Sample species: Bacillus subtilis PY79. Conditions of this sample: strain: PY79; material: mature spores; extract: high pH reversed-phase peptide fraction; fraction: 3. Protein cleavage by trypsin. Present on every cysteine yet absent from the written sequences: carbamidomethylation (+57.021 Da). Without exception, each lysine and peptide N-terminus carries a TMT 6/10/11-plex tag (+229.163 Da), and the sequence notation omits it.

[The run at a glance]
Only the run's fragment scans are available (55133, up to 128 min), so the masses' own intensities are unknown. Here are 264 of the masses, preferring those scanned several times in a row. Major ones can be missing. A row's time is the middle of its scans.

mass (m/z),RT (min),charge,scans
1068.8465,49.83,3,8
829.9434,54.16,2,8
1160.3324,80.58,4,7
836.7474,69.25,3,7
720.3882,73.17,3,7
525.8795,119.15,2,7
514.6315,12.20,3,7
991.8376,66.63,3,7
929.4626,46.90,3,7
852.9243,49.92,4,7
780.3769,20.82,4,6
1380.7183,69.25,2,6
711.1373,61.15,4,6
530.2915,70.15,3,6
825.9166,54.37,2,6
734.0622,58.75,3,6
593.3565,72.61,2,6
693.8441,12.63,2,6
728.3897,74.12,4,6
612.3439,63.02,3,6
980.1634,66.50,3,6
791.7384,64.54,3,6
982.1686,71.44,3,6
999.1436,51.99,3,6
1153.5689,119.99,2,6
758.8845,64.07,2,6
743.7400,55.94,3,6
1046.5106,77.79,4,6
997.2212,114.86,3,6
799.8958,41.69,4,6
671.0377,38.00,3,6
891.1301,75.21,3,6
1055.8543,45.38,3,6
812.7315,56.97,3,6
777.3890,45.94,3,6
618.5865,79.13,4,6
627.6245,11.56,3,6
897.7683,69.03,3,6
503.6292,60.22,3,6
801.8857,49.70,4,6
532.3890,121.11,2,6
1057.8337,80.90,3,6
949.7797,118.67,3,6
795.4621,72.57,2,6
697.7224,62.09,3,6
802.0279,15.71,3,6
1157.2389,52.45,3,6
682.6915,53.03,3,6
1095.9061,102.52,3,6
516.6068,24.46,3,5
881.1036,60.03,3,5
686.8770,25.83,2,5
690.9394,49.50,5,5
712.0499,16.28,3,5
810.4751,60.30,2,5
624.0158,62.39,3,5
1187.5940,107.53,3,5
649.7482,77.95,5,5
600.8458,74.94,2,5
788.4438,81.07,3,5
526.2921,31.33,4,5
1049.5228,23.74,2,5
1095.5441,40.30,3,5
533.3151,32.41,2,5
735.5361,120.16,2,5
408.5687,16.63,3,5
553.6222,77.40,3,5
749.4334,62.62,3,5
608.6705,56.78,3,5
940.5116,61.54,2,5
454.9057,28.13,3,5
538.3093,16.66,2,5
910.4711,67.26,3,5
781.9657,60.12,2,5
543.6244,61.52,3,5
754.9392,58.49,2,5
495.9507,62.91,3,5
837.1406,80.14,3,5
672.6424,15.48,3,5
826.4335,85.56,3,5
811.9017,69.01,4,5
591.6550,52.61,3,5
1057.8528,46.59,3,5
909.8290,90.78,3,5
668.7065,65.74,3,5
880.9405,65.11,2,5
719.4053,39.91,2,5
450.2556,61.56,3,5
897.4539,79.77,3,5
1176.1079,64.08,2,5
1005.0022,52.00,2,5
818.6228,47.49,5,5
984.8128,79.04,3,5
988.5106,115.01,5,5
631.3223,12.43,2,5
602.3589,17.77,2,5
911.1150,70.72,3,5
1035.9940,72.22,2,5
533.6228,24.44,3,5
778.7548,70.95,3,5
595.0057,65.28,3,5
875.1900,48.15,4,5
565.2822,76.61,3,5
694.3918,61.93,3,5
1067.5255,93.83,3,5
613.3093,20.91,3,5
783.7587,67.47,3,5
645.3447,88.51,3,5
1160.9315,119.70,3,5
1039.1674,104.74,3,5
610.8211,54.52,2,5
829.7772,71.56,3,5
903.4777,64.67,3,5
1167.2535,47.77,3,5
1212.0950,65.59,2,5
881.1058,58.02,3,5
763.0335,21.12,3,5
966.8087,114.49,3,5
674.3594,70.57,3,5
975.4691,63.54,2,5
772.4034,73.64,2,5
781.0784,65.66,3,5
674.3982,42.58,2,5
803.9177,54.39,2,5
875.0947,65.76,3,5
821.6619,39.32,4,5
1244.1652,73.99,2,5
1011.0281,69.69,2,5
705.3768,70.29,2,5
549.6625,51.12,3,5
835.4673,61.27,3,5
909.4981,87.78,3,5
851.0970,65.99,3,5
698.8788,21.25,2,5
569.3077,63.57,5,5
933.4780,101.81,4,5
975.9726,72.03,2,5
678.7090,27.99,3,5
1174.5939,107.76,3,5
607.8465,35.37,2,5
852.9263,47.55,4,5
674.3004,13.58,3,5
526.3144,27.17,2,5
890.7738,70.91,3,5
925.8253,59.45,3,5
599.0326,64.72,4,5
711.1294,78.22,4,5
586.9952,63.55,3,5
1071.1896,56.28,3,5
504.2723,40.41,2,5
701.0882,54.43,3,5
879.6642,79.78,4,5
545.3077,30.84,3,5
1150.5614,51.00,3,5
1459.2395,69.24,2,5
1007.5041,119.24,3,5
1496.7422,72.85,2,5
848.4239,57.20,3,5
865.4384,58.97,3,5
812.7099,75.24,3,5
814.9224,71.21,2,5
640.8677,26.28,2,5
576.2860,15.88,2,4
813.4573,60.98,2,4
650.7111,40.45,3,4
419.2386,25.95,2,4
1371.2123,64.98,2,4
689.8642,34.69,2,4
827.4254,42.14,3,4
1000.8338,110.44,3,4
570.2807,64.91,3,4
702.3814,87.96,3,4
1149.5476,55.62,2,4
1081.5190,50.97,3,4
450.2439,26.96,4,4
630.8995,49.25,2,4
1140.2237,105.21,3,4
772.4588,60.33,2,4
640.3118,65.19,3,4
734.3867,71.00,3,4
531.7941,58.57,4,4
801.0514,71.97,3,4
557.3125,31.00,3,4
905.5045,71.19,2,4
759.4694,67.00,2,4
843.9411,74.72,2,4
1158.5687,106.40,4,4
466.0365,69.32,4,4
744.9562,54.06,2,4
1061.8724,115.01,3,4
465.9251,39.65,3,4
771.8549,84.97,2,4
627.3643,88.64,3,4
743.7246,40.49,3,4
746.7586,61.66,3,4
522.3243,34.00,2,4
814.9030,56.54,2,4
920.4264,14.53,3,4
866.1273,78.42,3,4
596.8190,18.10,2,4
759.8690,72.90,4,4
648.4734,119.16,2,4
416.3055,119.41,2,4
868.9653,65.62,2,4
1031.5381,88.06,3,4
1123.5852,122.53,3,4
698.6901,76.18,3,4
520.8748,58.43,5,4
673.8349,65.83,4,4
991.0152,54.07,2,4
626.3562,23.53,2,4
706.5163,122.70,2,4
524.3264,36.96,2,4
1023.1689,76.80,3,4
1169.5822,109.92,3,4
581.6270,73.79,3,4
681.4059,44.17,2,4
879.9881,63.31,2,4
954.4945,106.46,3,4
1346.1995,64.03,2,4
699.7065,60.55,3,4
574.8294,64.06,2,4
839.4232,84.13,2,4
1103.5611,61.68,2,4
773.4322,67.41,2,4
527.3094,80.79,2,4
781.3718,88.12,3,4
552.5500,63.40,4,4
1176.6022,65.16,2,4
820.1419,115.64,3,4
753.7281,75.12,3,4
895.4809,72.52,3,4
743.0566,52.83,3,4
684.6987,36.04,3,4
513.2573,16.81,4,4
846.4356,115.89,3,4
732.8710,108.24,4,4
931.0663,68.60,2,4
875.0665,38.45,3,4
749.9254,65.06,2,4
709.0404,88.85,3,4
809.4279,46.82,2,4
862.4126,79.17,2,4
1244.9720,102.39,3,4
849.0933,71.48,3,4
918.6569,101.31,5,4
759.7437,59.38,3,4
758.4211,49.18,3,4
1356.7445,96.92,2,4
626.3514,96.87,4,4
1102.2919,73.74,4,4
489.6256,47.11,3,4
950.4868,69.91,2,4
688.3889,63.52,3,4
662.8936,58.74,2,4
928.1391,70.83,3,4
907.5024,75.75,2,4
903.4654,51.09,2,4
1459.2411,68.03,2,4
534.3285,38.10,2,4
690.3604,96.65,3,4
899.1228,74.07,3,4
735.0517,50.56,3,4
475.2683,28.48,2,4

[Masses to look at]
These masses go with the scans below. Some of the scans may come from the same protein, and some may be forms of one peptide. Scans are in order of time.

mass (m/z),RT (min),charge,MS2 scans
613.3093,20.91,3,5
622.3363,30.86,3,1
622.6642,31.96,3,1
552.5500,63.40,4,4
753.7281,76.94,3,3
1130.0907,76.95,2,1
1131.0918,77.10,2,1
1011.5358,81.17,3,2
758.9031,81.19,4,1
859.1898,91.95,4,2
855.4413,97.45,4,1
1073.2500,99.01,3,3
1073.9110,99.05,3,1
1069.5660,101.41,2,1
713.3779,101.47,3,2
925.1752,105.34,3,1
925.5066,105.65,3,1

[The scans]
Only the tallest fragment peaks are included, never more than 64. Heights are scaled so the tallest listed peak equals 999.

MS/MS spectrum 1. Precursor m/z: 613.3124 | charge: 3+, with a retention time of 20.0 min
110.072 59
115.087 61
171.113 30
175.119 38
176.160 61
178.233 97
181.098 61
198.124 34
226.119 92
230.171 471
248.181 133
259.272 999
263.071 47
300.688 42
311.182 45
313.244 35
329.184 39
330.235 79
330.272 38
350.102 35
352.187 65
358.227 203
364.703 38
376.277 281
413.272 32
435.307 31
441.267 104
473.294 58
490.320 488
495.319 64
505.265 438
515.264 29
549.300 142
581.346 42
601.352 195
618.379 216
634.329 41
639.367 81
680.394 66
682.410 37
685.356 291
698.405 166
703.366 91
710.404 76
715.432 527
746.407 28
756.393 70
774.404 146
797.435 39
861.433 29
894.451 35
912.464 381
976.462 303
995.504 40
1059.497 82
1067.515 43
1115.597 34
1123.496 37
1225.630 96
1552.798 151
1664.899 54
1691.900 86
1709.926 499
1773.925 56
Possible sequences: unassigned

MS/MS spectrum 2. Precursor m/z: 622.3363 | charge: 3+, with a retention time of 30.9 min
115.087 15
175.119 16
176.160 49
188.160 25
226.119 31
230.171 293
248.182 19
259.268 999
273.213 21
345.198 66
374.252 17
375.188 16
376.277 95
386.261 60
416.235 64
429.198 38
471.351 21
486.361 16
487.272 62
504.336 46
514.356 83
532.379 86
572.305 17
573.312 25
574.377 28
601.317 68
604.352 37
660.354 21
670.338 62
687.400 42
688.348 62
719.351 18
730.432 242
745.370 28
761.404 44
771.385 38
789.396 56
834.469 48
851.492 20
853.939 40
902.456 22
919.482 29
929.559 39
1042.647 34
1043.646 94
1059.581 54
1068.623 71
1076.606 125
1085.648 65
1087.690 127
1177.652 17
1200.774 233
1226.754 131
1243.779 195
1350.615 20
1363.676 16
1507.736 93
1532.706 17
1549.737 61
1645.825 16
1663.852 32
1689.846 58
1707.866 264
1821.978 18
Possible sequences:
1. DAANSTPQFGDRK, confident
Identified fragments: 230.171 intact tag, 345.198 b1, 376.277 y1, 416.235 b2, 487.272 b3, 532.379 y2, 601.317 b4, 660.354 a5, 670.338 b5-18, 687.400 y4-17, 688.348 b5, 745.370 b12^2+, 761.404 a6, 771.385 b6-18, 789.396 b6, 834.469 y5-17, 851.492 y5, 1059.581 y7-17, 1076.606 y7, 1177.652 y8

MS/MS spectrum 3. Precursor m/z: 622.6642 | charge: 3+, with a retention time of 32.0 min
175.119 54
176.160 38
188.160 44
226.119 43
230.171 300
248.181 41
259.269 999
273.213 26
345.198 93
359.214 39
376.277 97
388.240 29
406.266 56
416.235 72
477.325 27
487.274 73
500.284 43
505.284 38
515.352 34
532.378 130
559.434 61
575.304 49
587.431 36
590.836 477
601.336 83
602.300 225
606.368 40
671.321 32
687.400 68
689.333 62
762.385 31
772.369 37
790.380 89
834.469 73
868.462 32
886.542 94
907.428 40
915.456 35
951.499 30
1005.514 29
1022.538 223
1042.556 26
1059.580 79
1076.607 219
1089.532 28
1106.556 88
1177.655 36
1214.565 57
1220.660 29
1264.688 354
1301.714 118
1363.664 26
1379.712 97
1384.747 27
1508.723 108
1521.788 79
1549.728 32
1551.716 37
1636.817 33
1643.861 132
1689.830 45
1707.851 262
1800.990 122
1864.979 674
Against scan 2, the neutral mass is about 0.98 Da heavier. Recurring here: that scan's b1, b2, b3, y1, y2, y7 and y8. Moved by the same mass: scan 2's b4 to 602.300, b5 to 689.333, b6 to 790.380.
Possible sequences:
1. DAAN[Deamidated]STPQFGDRK, confident
Identified fragments: 230.171 intact tag, 345.198 b1, 376.277 y1, 388.240 a2, 416.235 b2, 487.274 b3, 515.352 y2-17, 532.378 y2, 602.300 b4, 671.321 b5-18, 687.400 y4-17, 689.333 b5, 762.385 a6, 772.369 b6-18, 790.380 b6, 834.469 y5-17, 1059.580 y7-17, 1076.607 y7, 1177.655 y8, 1264.688 y9, 1379.712 y10, 1521.788 y12

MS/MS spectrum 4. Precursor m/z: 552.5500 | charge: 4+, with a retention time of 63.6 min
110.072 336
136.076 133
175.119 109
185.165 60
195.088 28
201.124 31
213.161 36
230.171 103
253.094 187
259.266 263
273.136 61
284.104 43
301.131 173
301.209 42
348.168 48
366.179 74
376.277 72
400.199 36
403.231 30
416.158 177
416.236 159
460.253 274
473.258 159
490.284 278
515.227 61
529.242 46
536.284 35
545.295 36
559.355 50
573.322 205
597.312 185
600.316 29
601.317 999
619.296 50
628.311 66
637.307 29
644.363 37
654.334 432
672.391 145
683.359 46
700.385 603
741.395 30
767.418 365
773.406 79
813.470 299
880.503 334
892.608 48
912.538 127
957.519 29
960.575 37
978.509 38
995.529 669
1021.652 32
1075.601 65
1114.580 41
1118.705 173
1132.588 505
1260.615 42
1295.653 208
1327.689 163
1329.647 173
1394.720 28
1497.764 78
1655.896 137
Possible sequences:
1. ADGQVLVYHDIIGHGVER, confident
Identified fragments: 110.072 imm H, 136.076 imm Y, 175.119 y1, 185.165 internal VL-28, 195.088 internal GH, 213.161 internal VL, 230.171 intact tag, 253.094 internal HD, 273.136 internal YH-28, 301.131 internal YH, 301.209 b1, 366.179 internal HDI, 400.199 internal VYH, 403.231 y3, 416.158 internal YHD, 416.236 b2, 460.253 y4, 473.258 b3, 515.227 internal VYHD, 529.242 internal YHDI, 573.322 a4, 597.312 y5, 601.317 b4, 637.307 y6-17, 654.334 y6, 672.391 a5, 683.359 b5-17, 700.385 b5, 767.418 y7, 813.470 b6, 880.503 y8, 912.538 b7, 978.509 y9-17, 995.529 y9, 1075.601 b8, 1114.580 y10-18, 1132.588 y10, 1295.653 y11, 1327.689 b10, 1394.720 y12

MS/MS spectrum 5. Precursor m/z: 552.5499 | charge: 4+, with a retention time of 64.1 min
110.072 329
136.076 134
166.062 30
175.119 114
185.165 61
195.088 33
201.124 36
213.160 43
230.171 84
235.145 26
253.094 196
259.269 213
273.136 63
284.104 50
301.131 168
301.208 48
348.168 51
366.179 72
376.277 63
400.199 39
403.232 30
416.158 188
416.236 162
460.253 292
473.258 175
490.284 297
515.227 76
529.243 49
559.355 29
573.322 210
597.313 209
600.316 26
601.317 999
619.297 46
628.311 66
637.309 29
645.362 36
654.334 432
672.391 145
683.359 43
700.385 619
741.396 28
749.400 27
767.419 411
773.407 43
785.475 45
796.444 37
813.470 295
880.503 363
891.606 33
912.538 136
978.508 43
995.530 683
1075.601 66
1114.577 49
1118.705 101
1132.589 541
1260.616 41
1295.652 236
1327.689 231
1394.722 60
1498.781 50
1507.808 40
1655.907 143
The same precursor as scan 4. Recurring here: scan 4's y5, y6, y7, y8, y9, y10, y11 and y12.
Possible sequences:
1. ADGQVLVYHDIIGHGVER, confident
Identified fragments: 110.072 imm H, 136.076 imm Y, 175.119 y1, 185.165 internal VL-28, 195.088 internal GH, 213.160 internal VL, 230.171 intact tag, 253.094 internal HD, 273.136 internal YH-28, 301.131 internal YH, 301.208 b1, 366.179 internal HDI, 400.199 internal VYH, 403.232 y3, 416.158 internal YHD, 416.236 b2, 460.253 y4, 473.258 b3, 515.227 internal VYHD, 529.243 internal YHDI, 573.322 a4, 597.313 y5, 601.317 b4, 637.309 y6-17, 654.334 y6, 672.391 a5, 683.359 b5-17, 700.385 b5, 767.419 y7, 785.475 a6, 796.444 b6-17, 813.470 b6, 880.503 y8, 912.538 b7, 978.508 y9-17, 995.530 y9, 1075.601 b8, 1114.577 y10-18, 1132.589 y10, 1295.652 y11, 1327.689 b10, 1394.722 y12, 1507.808 y13

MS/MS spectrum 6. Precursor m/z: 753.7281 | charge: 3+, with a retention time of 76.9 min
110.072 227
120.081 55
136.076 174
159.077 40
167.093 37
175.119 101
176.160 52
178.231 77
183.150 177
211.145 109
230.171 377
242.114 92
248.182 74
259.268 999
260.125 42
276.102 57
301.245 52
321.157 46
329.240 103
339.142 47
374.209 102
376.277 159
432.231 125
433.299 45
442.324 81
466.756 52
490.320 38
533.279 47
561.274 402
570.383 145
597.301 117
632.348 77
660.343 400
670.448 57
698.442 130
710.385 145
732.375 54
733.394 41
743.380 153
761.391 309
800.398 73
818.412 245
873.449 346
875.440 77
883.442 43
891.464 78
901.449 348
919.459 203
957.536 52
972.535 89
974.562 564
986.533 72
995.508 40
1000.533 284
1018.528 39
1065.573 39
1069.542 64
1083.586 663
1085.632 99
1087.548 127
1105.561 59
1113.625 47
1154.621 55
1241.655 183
Possible sequences:
1. SDEVTGTVSAPIYLSTAYR, confident
Identified fragments: 136.076 imm Y, 159.077 internal TG, 175.119 y1, 183.150 internal PI-28, 211.145 internal PI, 230.171 intact tag, 242.114 internal TGT-18, 260.125 internal TGT, 321.157 y2-17, 374.209 internal PIY, 432.231 b2, 533.279 a3, 561.274 b3, 597.301 y5, 632.348 a4, 660.343 b4, 710.385 y6, 733.394 a5, 743.380 b5-18, 761.391 b5, 800.398 b6-18, 818.412 b6, 873.449 y7, 891.464 a7, 901.449 b7-18, 919.459 b7, 986.533 y8, 1018.528 b8, 1065.573 y9-18, 1083.586 y9, 1087.548 b9-18, 1105.561 b9, 1154.621 y10, 1241.655 y11

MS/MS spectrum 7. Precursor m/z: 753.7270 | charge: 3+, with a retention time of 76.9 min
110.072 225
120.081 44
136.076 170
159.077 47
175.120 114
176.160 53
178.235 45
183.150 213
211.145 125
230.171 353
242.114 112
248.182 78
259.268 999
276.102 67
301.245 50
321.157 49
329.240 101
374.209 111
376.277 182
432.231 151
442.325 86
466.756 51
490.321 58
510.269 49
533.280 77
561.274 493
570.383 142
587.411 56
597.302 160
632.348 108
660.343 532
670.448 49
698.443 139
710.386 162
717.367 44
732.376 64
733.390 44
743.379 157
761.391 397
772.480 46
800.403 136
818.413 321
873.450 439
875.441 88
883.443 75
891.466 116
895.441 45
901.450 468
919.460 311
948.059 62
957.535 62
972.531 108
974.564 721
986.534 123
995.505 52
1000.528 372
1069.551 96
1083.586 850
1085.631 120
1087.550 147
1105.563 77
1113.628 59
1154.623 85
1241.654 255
Same precursor as scan 6 and at about the same time. The peaks in common include scan 6's y1, y5, y6, y7, y8, y9, y10 and y11.
Possible sequences:
1. SDEVTGTVSAPIYLSTAYR, confident
Identified fragments: 136.076 imm Y, 159.077 internal TG, 175.120 y1, 183.150 internal PI-28, 211.145 internal PI, 230.171 intact tag, 321.157 y2-17, 374.209 internal PIY, 432.231 b2, 510.269 y4, 533.280 a3, 561.274 b3, 597.302 y5, 632.348 a4, 660.343 b4, 710.386 y6, 743.379 b5-18, 761.391 b5, 800.403 b6-18, 818.413 b6, 873.450 y7, 891.466 a7, 901.450 b7-18, 919.460 b7, 986.534 y8, 1083.586 y9, 1087.550 b9-18, 1105.563 b9, 1154.623 y10, 1241.654 y11

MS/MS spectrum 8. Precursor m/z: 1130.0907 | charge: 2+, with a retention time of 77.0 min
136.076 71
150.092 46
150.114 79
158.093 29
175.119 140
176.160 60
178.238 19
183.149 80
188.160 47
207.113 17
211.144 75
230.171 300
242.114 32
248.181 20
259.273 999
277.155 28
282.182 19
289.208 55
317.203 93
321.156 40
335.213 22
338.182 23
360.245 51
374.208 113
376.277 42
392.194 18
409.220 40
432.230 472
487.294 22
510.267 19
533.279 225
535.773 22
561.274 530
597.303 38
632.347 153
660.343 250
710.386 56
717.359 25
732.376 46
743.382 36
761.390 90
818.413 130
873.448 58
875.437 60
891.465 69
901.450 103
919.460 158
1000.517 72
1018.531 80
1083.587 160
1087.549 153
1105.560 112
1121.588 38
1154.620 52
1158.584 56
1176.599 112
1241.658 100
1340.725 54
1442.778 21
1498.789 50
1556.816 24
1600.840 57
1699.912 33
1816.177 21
Same neutral mass as scan 6, at another charge and at about the same time. Recurring here: scan 6's b9, y1, y5, y6, y7, y9, y10 and y11.
Possible sequences:
1. SDEVTGTVSAPIYLSTAYR, confident
Identified fragments: 136.076 imm Y, 158.093 y1-17, 175.119 y1, 183.149 internal PI-28, 211.144 internal PI, 230.171 intact tag, 277.155 internal IY, 282.182 internal API, 289.208 a1, 317.203 b1, 321.156 y2-17, 338.182 y2, 374.208 internal PIY, 392.194 y3-17, 409.220 y3, 432.230 b2, 487.294 internal PIYL, 510.267 y4, 533.279 a3, 561.274 b3, 597.303 y5, 632.347 a4, 660.343 b4, 710.386 y6, 743.382 b5-18, 761.390 b5, 818.413 b6, 873.448 y7, 891.465 a7, 901.450 b7-18, 919.460 b7, 1000.517 b8-18, 1018.531 b8, 1083.587 y9, 1087.549 b9-18, 1105.560 b9, 1121.588 p-17^2+, 1154.620 y10, 1158.584 b10-18, 1176.599 b10, 1241.658 y11, 1340.725 y12, 1498.789 y14

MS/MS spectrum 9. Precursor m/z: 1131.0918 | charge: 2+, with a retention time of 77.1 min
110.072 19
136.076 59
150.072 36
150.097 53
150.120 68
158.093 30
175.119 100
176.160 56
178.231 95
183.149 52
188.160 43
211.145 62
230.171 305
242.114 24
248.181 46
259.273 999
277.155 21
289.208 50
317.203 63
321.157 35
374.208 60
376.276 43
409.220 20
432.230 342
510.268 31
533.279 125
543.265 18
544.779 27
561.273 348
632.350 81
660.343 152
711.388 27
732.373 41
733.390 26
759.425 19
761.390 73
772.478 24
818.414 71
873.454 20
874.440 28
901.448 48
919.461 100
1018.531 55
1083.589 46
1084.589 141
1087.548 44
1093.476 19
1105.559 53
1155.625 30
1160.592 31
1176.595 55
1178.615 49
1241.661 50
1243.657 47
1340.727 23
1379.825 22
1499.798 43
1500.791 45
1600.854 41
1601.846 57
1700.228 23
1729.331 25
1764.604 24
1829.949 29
Possible sequences:
1. SDEVTGTVSAPIYLSTAYR at M+2, confident
Identified fragments: 136.076 imm Y, 158.093 y1-17, 175.119 y1, 183.149 internal PI-28, 211.145 internal PI, 230.171 intact tag, 277.155 internal IY, 289.208 a1, 317.203 b1, 321.157 y2-17, 374.208 internal PIY, 409.220 y3, 432.230 b2, 510.268 y4, 533.279 a3, 543.265 b3-18, 561.273 b3, 632.350 a4, 660.343 b4, 733.390 a5, 761.390 b5, 818.414 b6, 873.454 y7, 901.448 b7-18, 919.461 b7, 1018.531 b8, 1083.589 y9, 1084.589 y9 iso1, 1087.548 b9-18, 1105.559 b9, 1176.595 b10, 1241.661 y11, 1340.727 y12

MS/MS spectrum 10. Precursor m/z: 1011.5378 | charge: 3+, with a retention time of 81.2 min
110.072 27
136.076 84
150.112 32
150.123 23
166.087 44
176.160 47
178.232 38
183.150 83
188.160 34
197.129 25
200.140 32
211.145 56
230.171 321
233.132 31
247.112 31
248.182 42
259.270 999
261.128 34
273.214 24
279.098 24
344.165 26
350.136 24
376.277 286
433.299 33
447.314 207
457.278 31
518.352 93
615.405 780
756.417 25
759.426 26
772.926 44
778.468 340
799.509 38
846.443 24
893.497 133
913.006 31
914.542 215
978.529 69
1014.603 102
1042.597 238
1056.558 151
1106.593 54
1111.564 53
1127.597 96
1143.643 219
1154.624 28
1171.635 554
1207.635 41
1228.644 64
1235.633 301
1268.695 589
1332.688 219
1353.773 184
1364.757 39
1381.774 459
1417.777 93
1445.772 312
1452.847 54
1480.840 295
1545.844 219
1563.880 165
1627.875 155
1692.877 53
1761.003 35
Possible sequences:
1. M[Oxidation]KENEEPIVM[Oxidation]LTAYDYPAAK, confident
Identified fragments: 136.076 imm Y, 230.171 intact tag, 350.136 internal AYD, 376.277 y1, 447.314 y2, 518.352 y3, 615.405 y4, 772.926 b9^2+, 778.468 y5, 799.509 b3-64, 846.443 b10^2+, 893.497 y6, 1042.597 b5-64, 1056.558 y7, 1106.593 b5, 1127.597 y8, 1171.635 b6-64, 1207.635 a6, 1228.644 y9, 1235.633 b6, 1268.695 b7-64, 1332.688 b7, 1381.774 b8-64, 1417.777 a8, 1445.772 b8, 1480.840 b9-64, 1627.875 b10-64

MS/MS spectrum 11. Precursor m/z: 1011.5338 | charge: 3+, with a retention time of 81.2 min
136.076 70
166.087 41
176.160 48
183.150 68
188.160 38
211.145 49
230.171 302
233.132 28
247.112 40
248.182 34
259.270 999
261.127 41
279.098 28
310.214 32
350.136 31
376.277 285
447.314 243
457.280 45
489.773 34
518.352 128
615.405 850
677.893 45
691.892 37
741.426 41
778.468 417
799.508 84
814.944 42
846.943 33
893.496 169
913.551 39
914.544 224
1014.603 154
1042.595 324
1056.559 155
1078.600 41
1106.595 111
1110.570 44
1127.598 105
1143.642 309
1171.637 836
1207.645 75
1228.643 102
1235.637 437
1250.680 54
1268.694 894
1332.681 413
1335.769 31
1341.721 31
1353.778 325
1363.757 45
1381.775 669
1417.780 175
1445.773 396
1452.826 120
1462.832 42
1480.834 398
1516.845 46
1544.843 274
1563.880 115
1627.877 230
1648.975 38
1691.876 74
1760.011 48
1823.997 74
The same precursor as scan 10 and at about the same time. The peaks in common include that scan's y2, y3, y4, y5, y6, y7, y8 and y9.
Possible sequences:
1. M[Oxidation]KENEEPIVM[Oxidation]LTAYDYPAAK, confident
Identified fragments: 136.076 imm Y, 230.171 intact tag, 310.214 internal PIV, 350.136 internal AYD, 376.277 y1, 447.314 y2, 518.352 y3, 615.405 y4, 778.468 y5, 799.508 b3-64, 893.496 y6, 913.551 b4-64, 1042.595 b5-64, 1056.559 y7, 1078.600 a5, 1106.595 b5, 1110.570 y8-17, 1127.598 y8, 1171.637 b6-64, 1207.645 a6, 1228.643 y9, 1235.637 b6, 1268.694 b7-64, 1332.681 b7, 1341.721 y10, 1381.775 b8-64, 1417.780 a8, 1445.773 b8, 1516.845 a9, 1544.843 b9, 1627.877 b10-64, 1691.876 b10

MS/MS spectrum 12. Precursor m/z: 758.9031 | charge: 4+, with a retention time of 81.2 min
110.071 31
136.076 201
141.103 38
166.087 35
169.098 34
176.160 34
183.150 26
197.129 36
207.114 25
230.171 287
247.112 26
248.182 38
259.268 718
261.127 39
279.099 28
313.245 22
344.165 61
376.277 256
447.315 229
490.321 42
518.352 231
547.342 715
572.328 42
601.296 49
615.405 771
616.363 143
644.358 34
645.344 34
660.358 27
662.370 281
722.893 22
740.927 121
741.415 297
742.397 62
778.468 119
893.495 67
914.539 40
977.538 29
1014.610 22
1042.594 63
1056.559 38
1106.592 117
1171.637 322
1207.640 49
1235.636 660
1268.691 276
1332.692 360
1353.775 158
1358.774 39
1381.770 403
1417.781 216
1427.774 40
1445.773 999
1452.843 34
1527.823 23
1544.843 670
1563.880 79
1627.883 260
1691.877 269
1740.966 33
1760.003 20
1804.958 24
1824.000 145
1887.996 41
Same neutral mass as scan 11, in a different charge state and at about the same time. Shared peaks include scan 11's b10, y1, y2, y3, y4, y5, y6 and y7.
Possible sequences:
1. M[Oxidation]KENEEPIVM[Oxidation]LTAYDYPAAK, confident
Identified fragments: 136.076 imm Y, 141.103 internal PA-28, 169.098 internal PA, 230.171 intact tag, 247.112 internal VM[Oxidation], 261.127 internal M[Oxidation]L, 279.099 internal YD, 376.277 y1, 447.315 y2, 518.352 y3, 615.405 y4, 778.468 y5, 893.495 y6, 1042.594 b5-64, 1056.559 y7, 1106.592 b5, 1171.637 b6-64, 1207.640 a6, 1235.636 b6, 1268.691 b7-64, 1332.692 b7, 1381.770 b8-64, 1417.781 a8, 1427.774 b8-18, 1445.773 b8, 1527.823 b9-17, 1544.843 b9, 1627.883 b10-64, 1691.877 b10, 1740.966 b11-64, 1804.958 b11, 1887.996 b12-18

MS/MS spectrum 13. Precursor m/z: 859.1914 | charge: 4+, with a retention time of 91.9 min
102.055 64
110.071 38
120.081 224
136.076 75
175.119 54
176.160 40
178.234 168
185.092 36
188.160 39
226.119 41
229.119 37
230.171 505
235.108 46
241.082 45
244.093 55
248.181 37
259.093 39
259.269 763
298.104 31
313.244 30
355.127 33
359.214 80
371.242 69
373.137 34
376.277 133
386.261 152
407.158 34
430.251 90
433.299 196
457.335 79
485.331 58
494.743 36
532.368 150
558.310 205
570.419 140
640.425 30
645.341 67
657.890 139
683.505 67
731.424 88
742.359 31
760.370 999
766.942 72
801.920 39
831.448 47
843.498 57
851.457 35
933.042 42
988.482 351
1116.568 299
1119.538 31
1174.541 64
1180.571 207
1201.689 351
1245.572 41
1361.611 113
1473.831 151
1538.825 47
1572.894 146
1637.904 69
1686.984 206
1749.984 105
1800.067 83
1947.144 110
Possible sequences:
1. EAQSDVEEGADFLIVKPSLSYM[Oxidation]DIM[Oxidation]R, probable
Identified fragments: 102.055 imm E, 120.081 imm F, 136.076 imm Y, 175.119 y1, 230.171 intact tag, 244.093 internal GAD, 359.214 b1, 371.242 y3-64, 373.137 internal EGAD, 430.251 b2, 558.310 b3, 570.419 internal IVK, 645.341 b4, 683.505 internal LIVK, 742.359 b5-18, 760.370 b5, 988.482 b7, 1174.541 b9, 1180.571 y10-64, 1245.572 b10, 1749.984 y13-64

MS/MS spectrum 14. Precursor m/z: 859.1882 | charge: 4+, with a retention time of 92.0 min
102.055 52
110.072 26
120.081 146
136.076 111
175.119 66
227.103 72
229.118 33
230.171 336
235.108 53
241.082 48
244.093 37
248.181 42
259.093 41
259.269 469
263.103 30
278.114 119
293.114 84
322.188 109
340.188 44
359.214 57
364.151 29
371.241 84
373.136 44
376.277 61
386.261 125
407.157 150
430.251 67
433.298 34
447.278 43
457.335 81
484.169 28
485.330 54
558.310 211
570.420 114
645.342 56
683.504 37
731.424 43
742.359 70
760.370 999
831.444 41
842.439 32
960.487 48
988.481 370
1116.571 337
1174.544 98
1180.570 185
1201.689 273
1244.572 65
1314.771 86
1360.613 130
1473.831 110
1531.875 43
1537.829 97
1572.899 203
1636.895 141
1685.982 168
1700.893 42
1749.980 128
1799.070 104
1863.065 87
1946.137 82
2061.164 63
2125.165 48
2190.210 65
The same precursor as scan 13 and at about the same time. Shared peaks include scan 13's b1, b2, b3, b4, b5, b7, b9 and y1.
Possible sequences:
1. EAQSDVEEGADFLIVKPSLSYM[Oxidation]DIM[Oxidation]R, probable
Identified fragments: 102.055 imm E, 120.081 imm F, 136.076 imm Y, 175.119 y1, 230.171 intact tag, 244.093 internal GAD, 359.214 b1, 371.241 y3-64, 373.136 internal EGAD, 430.251 b2, 558.310 b3, 570.420 internal IVK, 645.342 b4, 683.504 internal LIVK, 742.359 b5-18, 760.370 b5, 842.439 y12-17^2+, 960.487 a7, 988.481 b7, 1174.544 b9, 1180.570 y10-64, 1244.572 y10, 1360.613 b11, 1537.829 y11-64, 1636.895 y12-64, 1700.893 y12, 1749.980 y13-64, 1863.065 y14-64, 2125.165 y16-64

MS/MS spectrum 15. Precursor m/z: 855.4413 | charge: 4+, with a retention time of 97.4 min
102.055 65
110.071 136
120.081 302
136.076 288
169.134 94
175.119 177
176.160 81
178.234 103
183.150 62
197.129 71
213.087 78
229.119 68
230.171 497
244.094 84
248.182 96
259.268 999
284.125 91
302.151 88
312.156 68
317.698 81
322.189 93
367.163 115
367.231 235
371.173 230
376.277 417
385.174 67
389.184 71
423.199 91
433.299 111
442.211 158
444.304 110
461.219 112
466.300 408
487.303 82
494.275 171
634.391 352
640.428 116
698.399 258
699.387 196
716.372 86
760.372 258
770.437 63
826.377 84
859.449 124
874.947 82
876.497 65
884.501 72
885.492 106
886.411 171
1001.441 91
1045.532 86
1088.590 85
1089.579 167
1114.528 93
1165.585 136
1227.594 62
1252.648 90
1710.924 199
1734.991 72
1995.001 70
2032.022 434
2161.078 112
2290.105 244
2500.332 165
Possible sequences:
1. EAQSDVEEGADFLIVKPSLSYM[Oxidation]DIMR at M+1, unlikely
2. EAQSDVEEGADFLIVKPSLSYMDIM[Oxidation]R at M+1, unlikely
Identified fragments (top candidate): 102.055 imm E, 120.081 imm F, 136.076 imm Y, 175.119 y1, 230.171 intact tag, 760.372 b5, 859.449 b6

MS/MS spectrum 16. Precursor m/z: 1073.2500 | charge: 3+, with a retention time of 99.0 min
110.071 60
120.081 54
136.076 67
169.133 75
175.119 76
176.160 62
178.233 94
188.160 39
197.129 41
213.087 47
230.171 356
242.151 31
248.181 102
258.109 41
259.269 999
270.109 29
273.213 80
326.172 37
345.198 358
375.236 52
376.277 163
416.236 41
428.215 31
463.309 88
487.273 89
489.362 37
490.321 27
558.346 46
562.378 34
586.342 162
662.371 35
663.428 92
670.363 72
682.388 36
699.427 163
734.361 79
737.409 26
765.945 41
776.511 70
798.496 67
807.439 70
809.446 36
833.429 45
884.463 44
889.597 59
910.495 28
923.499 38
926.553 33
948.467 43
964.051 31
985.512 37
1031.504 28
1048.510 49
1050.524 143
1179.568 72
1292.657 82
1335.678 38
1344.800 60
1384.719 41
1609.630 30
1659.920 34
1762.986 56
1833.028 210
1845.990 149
Possible sequences:
1. NAAVIVQESGADALKLEGGEGVFESIR, probable
Identified fragments: 120.081 imm F, 175.119 y1, 230.171 intact tag, 326.172 y5^2+, 375.236 y3, 807.439 y7, 1050.524 y10, 1179.568 y11, 1292.657 y12, 1384.719 b12, 1762.986 y14
Likely also present: EM[Oxidation]IDVNTIIGDPVETPDGSVILTVSK [z=3] - 376.277 y1, 463.309 y2, 562.378 y3, 663.428 y4, 734.361 b4, 776.511 y5, 833.429 b5, 889.597 y6, 1344.800 y11

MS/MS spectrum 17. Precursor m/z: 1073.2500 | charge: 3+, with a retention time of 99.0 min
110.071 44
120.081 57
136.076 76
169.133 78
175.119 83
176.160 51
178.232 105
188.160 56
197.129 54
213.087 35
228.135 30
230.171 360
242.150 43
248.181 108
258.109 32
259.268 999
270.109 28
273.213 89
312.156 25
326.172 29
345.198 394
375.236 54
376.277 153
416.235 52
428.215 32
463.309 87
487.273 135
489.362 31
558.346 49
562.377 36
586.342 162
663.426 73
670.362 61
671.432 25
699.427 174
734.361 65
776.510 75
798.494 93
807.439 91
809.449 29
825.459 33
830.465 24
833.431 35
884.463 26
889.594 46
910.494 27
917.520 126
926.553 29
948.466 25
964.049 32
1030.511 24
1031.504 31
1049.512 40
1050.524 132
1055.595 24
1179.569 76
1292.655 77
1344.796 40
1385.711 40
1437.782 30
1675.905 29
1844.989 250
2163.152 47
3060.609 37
Same precursor as scan 16 and at about the same time. The peaks in common include scan 16's y1, y3, y7, y10, y11 and y12.
Possible sequences:
1. NAAVIVQESGADALKLEGGEGVFESIR, probable
Identified fragments: 120.081 imm F, 175.119 y1, 230.171 intact tag, 375.236 y3, 807.439 y7, 825.459 y13^2+, 917.520 y15^2+, 1050.524 y10, 1179.569 y11, 1292.655 y12, 1437.782 y26^2+
Likely also present: EM[Oxidation]IDVNTIIGDPVETPDGSVILTVSK [z=3] - 376.277 y1, 463.309 y2, 562.377 y3, 663.426 y4, 734.361 b4, 776.510 y5, 833.431 b5, 889.594 y6, 1344.796 y11

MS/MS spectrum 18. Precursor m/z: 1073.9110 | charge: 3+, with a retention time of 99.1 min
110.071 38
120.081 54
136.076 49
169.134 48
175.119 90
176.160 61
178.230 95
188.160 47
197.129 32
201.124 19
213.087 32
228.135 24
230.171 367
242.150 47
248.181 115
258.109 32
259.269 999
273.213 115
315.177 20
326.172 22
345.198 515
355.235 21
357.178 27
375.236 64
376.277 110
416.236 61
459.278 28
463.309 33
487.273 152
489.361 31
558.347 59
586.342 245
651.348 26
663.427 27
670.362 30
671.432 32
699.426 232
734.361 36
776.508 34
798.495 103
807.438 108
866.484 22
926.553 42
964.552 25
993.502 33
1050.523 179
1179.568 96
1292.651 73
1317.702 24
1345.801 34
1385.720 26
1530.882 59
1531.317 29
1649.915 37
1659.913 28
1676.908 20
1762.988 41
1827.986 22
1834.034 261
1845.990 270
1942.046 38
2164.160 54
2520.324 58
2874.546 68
Possible sequences:
1. NATAIVQESGADALKLEGGEGVFESIR, confident
Identified fragments: 120.081 imm F, 175.119 y1, 230.171 intact tag, 258.109 internal ADA, 357.178 internal VQE, 375.236 y3, 651.348 y5, 807.438 y7, 964.552 b15^2+, 993.502 y9, 1050.523 y10, 1179.568 y11, 1292.651 y12, 1649.915 y13, 1762.988 y14, 1834.034 y15, 2164.160 y19, 2520.324 y22

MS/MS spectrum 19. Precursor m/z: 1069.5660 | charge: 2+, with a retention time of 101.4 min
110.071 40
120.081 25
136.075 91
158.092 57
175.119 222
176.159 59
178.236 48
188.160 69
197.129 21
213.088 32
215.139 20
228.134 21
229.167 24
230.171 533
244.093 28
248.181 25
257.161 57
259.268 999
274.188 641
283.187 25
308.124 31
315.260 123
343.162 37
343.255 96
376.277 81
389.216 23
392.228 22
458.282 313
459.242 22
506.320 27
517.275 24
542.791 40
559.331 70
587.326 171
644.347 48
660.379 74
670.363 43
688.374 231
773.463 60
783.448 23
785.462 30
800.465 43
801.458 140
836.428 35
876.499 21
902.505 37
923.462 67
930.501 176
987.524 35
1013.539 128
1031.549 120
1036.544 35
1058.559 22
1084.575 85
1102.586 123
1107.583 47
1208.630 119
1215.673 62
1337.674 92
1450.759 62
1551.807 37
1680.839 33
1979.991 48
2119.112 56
Possible sequences:
1. IDETIETAISGYVQDVR, confident
Identified fragments: 136.075 imm Y, 158.092 y1-17, 175.119 y1, 197.129 internal TI-18, 215.139 internal TI, 228.134 internal VQ, 230.171 intact tag, 244.093 internal QD, 257.161 y2-17, 274.188 y2, 308.124 internal SGY, 315.260 a1, 343.162 internal VQD, 343.255 b1, 389.216 y3, 458.282 b2, 517.275 y4, 559.331 a3, 587.326 b3, 660.379 a4, 670.363 b4-18, 688.374 b4, 773.463 a5, 783.448 b5-18, 801.458 b5, 836.428 y7, 902.505 a6, 923.462 y8, 930.501 b6, 1013.539 b7-18, 1031.549 b7, 1036.544 y9, 1084.575 b8-18, 1102.586 b8, 1107.583 y10, 1208.630 y11, 1215.673 b9, 1337.674 y12, 1450.759 y13, 1551.807 y14, 1680.839 y15

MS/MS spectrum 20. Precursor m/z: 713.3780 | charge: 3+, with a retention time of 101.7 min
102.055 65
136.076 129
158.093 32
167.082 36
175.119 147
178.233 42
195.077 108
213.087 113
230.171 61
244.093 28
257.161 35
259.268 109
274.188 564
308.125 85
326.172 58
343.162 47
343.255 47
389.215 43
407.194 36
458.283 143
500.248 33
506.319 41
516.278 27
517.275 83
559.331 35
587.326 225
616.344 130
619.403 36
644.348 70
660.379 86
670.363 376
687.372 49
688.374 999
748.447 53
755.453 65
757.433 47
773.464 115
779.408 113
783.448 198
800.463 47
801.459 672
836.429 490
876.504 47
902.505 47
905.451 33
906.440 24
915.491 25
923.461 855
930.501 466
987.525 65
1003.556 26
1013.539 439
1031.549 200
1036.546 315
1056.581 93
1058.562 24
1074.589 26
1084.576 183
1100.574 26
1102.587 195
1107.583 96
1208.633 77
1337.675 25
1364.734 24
The same neutral mass as scan 19, at another charge and at about the same time. The peaks in common include scan 19's y3, y4, y7, y8, y9, y10, y11 and y12.
Possible sequences:
1. IDETIETAISGYVQDVR, confident
Identified fragments: 102.055 imm E, 136.076 imm Y, 158.093 y1-17, 175.119 y1, 230.171 intact tag, 244.093 internal QD, 257.161 y2-17, 274.188 y2, 308.125 internal SGY, 343.162 internal VQD, 343.255 b1, 389.215 y3, 407.194 internal SGYV, 458.283 b2, 500.248 y4-17, 517.275 y4, 559.331 a3, 587.326 b3, 616.344 y5, 660.379 a4, 670.363 b4-18, 688.374 b4, 773.464 a5, 779.408 y6, 783.448 b5-18, 801.459 b5, 836.429 y7, 902.505 a6, 905.451 y8-18, 906.440 y8-17, 923.461 y8, 930.501 b6, 1003.556 a7, 1013.539 b7-18, 1031.549 b7, 1036.546 y9, 1074.589 a8, 1084.576 b8-18, 1102.587 b8, 1107.583 y10, 1208.633 y11, 1337.675 y12
Likely also present: YLIEQYGGADGELAAALR [z=3] - 506.319 b2, 619.403 b3, 748.447 b4, 800.463 y8, 876.504 b5, 915.491 y9, 1100.574 y12

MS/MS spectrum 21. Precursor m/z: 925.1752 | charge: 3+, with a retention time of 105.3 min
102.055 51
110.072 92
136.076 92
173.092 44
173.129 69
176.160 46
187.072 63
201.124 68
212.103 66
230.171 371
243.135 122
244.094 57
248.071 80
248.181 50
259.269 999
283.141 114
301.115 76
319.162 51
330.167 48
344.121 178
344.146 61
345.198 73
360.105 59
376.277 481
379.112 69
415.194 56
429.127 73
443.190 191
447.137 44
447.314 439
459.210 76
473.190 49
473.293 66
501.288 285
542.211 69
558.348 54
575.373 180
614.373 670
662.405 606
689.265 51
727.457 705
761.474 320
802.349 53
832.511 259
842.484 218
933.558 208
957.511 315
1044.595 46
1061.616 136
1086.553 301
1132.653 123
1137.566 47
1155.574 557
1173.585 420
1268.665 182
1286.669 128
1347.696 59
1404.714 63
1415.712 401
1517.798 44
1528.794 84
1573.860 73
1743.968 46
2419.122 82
Possible sequences:
1. DGVILN[Deamidated]DESLELLAQTAVSQAK, confident
Identified fragments: 102.055 imm E, 173.092 internal TA, 173.129 internal SL-28, 201.124 internal SL, 230.171 intact tag, 243.135 internal LE, 330.167 internal ESL, 344.146 internal LN[Deamidated]D, 345.198 b1, 360.105 internal N[Deamidated]DE, 376.277 y1, 447.137 internal N[Deamidated]DES, 447.314 y2, 459.210 internal ESLE, 473.190 internal LN[Deamidated]DE, 473.293 a3, 501.288 b3, 558.348 y3-17, 575.373 y3, 614.373 b4, 662.405 y4, 727.457 b5, 761.474 y5, 832.511 y6, 842.484 b6, 933.558 y7, 957.511 b7, 1044.595 y8-17, 1061.616 y8, 1086.553 b8, 1132.653 y9, 1155.574 b9-18, 1173.585 b9, 1268.665 b10-18, 1286.669 b10, 1415.712 b11, 1528.794 b12

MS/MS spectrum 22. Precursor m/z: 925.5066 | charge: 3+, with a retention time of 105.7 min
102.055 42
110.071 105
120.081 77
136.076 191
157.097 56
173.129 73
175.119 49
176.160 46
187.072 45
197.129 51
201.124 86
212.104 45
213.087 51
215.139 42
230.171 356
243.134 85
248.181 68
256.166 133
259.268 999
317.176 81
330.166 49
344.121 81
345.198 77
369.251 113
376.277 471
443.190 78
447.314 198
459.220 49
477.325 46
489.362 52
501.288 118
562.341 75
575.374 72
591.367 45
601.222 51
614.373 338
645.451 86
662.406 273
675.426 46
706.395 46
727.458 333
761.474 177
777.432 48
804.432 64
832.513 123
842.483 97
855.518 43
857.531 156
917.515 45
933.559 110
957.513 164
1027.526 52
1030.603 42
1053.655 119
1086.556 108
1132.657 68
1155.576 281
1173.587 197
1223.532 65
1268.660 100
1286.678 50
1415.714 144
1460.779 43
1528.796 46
Possible sequences:
1. DGVILN[Deamidated]DESLELLAQTAVSQAK at M+1, probable
2. DGVILN[Deamidated]DESLELLAQ[Deamidated]TAVSQAK, unlikely
Identified fragments (top candidate): 102.055 imm E, 157.097 internal GV, 173.129 internal SL-28, 201.124 internal SL, 215.139 internal LE-28, 230.171 intact tag, 243.134 internal LE, 330.166 internal ESL, 345.198 b1, 376.277 y1, 447.314 y2, 501.288 b3, 575.374 y3, 614.373 b4, 662.406 y4, 727.458 b5, 761.474 y5, 832.513 y6, 842.483 b6, 933.559 y7, 957.513 b7, 1086.556 b8, 1132.657 y9, 1155.576 b9-18, 1173.587 b9, 1268.660 b10-18, 1286.678 b10, 1415.714 b11, 1528.796 b12

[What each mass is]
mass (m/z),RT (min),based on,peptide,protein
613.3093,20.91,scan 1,unknown,-
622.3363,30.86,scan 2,DAANSTPQFGDRK,hemB
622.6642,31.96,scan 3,DAAN[Deamidated]STPQFGDRK,hemB
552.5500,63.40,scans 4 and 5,ADGQVLVYHDIIGHGVER,panB
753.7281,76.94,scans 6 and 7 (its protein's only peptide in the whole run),SDEVTGTVSAPIYLSTAYR,metI (rests on one peptide)
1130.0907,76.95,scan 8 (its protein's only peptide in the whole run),SDEVTGTVSAPIYLSTAYR,metI (rests on one peptide)
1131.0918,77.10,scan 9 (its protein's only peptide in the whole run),SDEVTGTVSAPIYLSTAYR at M+2,metI (rests on one peptide)
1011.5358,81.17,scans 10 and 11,M[Oxidation]KENEEPIVM[Oxidation]LTAYDYPAAK,panB
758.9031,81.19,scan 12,M[Oxidation]KENEEPIVM[Oxidation]LTAYDYPAAK,panB
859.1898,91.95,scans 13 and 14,EAQSDVEEGADFLIVKPSLSYM[Oxidation]DIM[Oxidation]R,hemB
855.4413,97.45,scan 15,EAQSDVEEGADFLIVKPSLSYM[Oxidation]DIMR at M+1 (only a guess),"hemB, if the peptide is right"
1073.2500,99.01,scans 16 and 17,NAAVIVQESGADALKLEGGEGVFESIR,panB
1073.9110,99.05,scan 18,NATAIVQESGADALKLEGGEGVFESIR,a variant or close relative of panB
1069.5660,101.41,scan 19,IDETIETAISGYVQDVR,panB
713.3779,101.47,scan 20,IDETIETAISGYVQDVR,panB
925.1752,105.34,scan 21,DGVILN[Deamidated]DESLELLAQTAVSQAK,hemB
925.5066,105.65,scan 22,DGVILN[Deamidated]DESLELLAQTAVSQAK at M+1,hemB

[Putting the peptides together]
- Scans 2, 3, 13, 14, 21 and 22: 3 peptides of Delta-aminolevulinic acid dehydratase (hemB, P30950). These scans cover residues 135-156, 206-218 and 233-258 of its 324 residues. Scan 15 may belong here too.
- Scans 4, 5, 10, 11, 12, 16, 17, 18, 19 and 20: 5 peptides of 3-methyl-2-oxobutanoate hydroxymethyltransferase (panB, A3F346) or of its close relatives.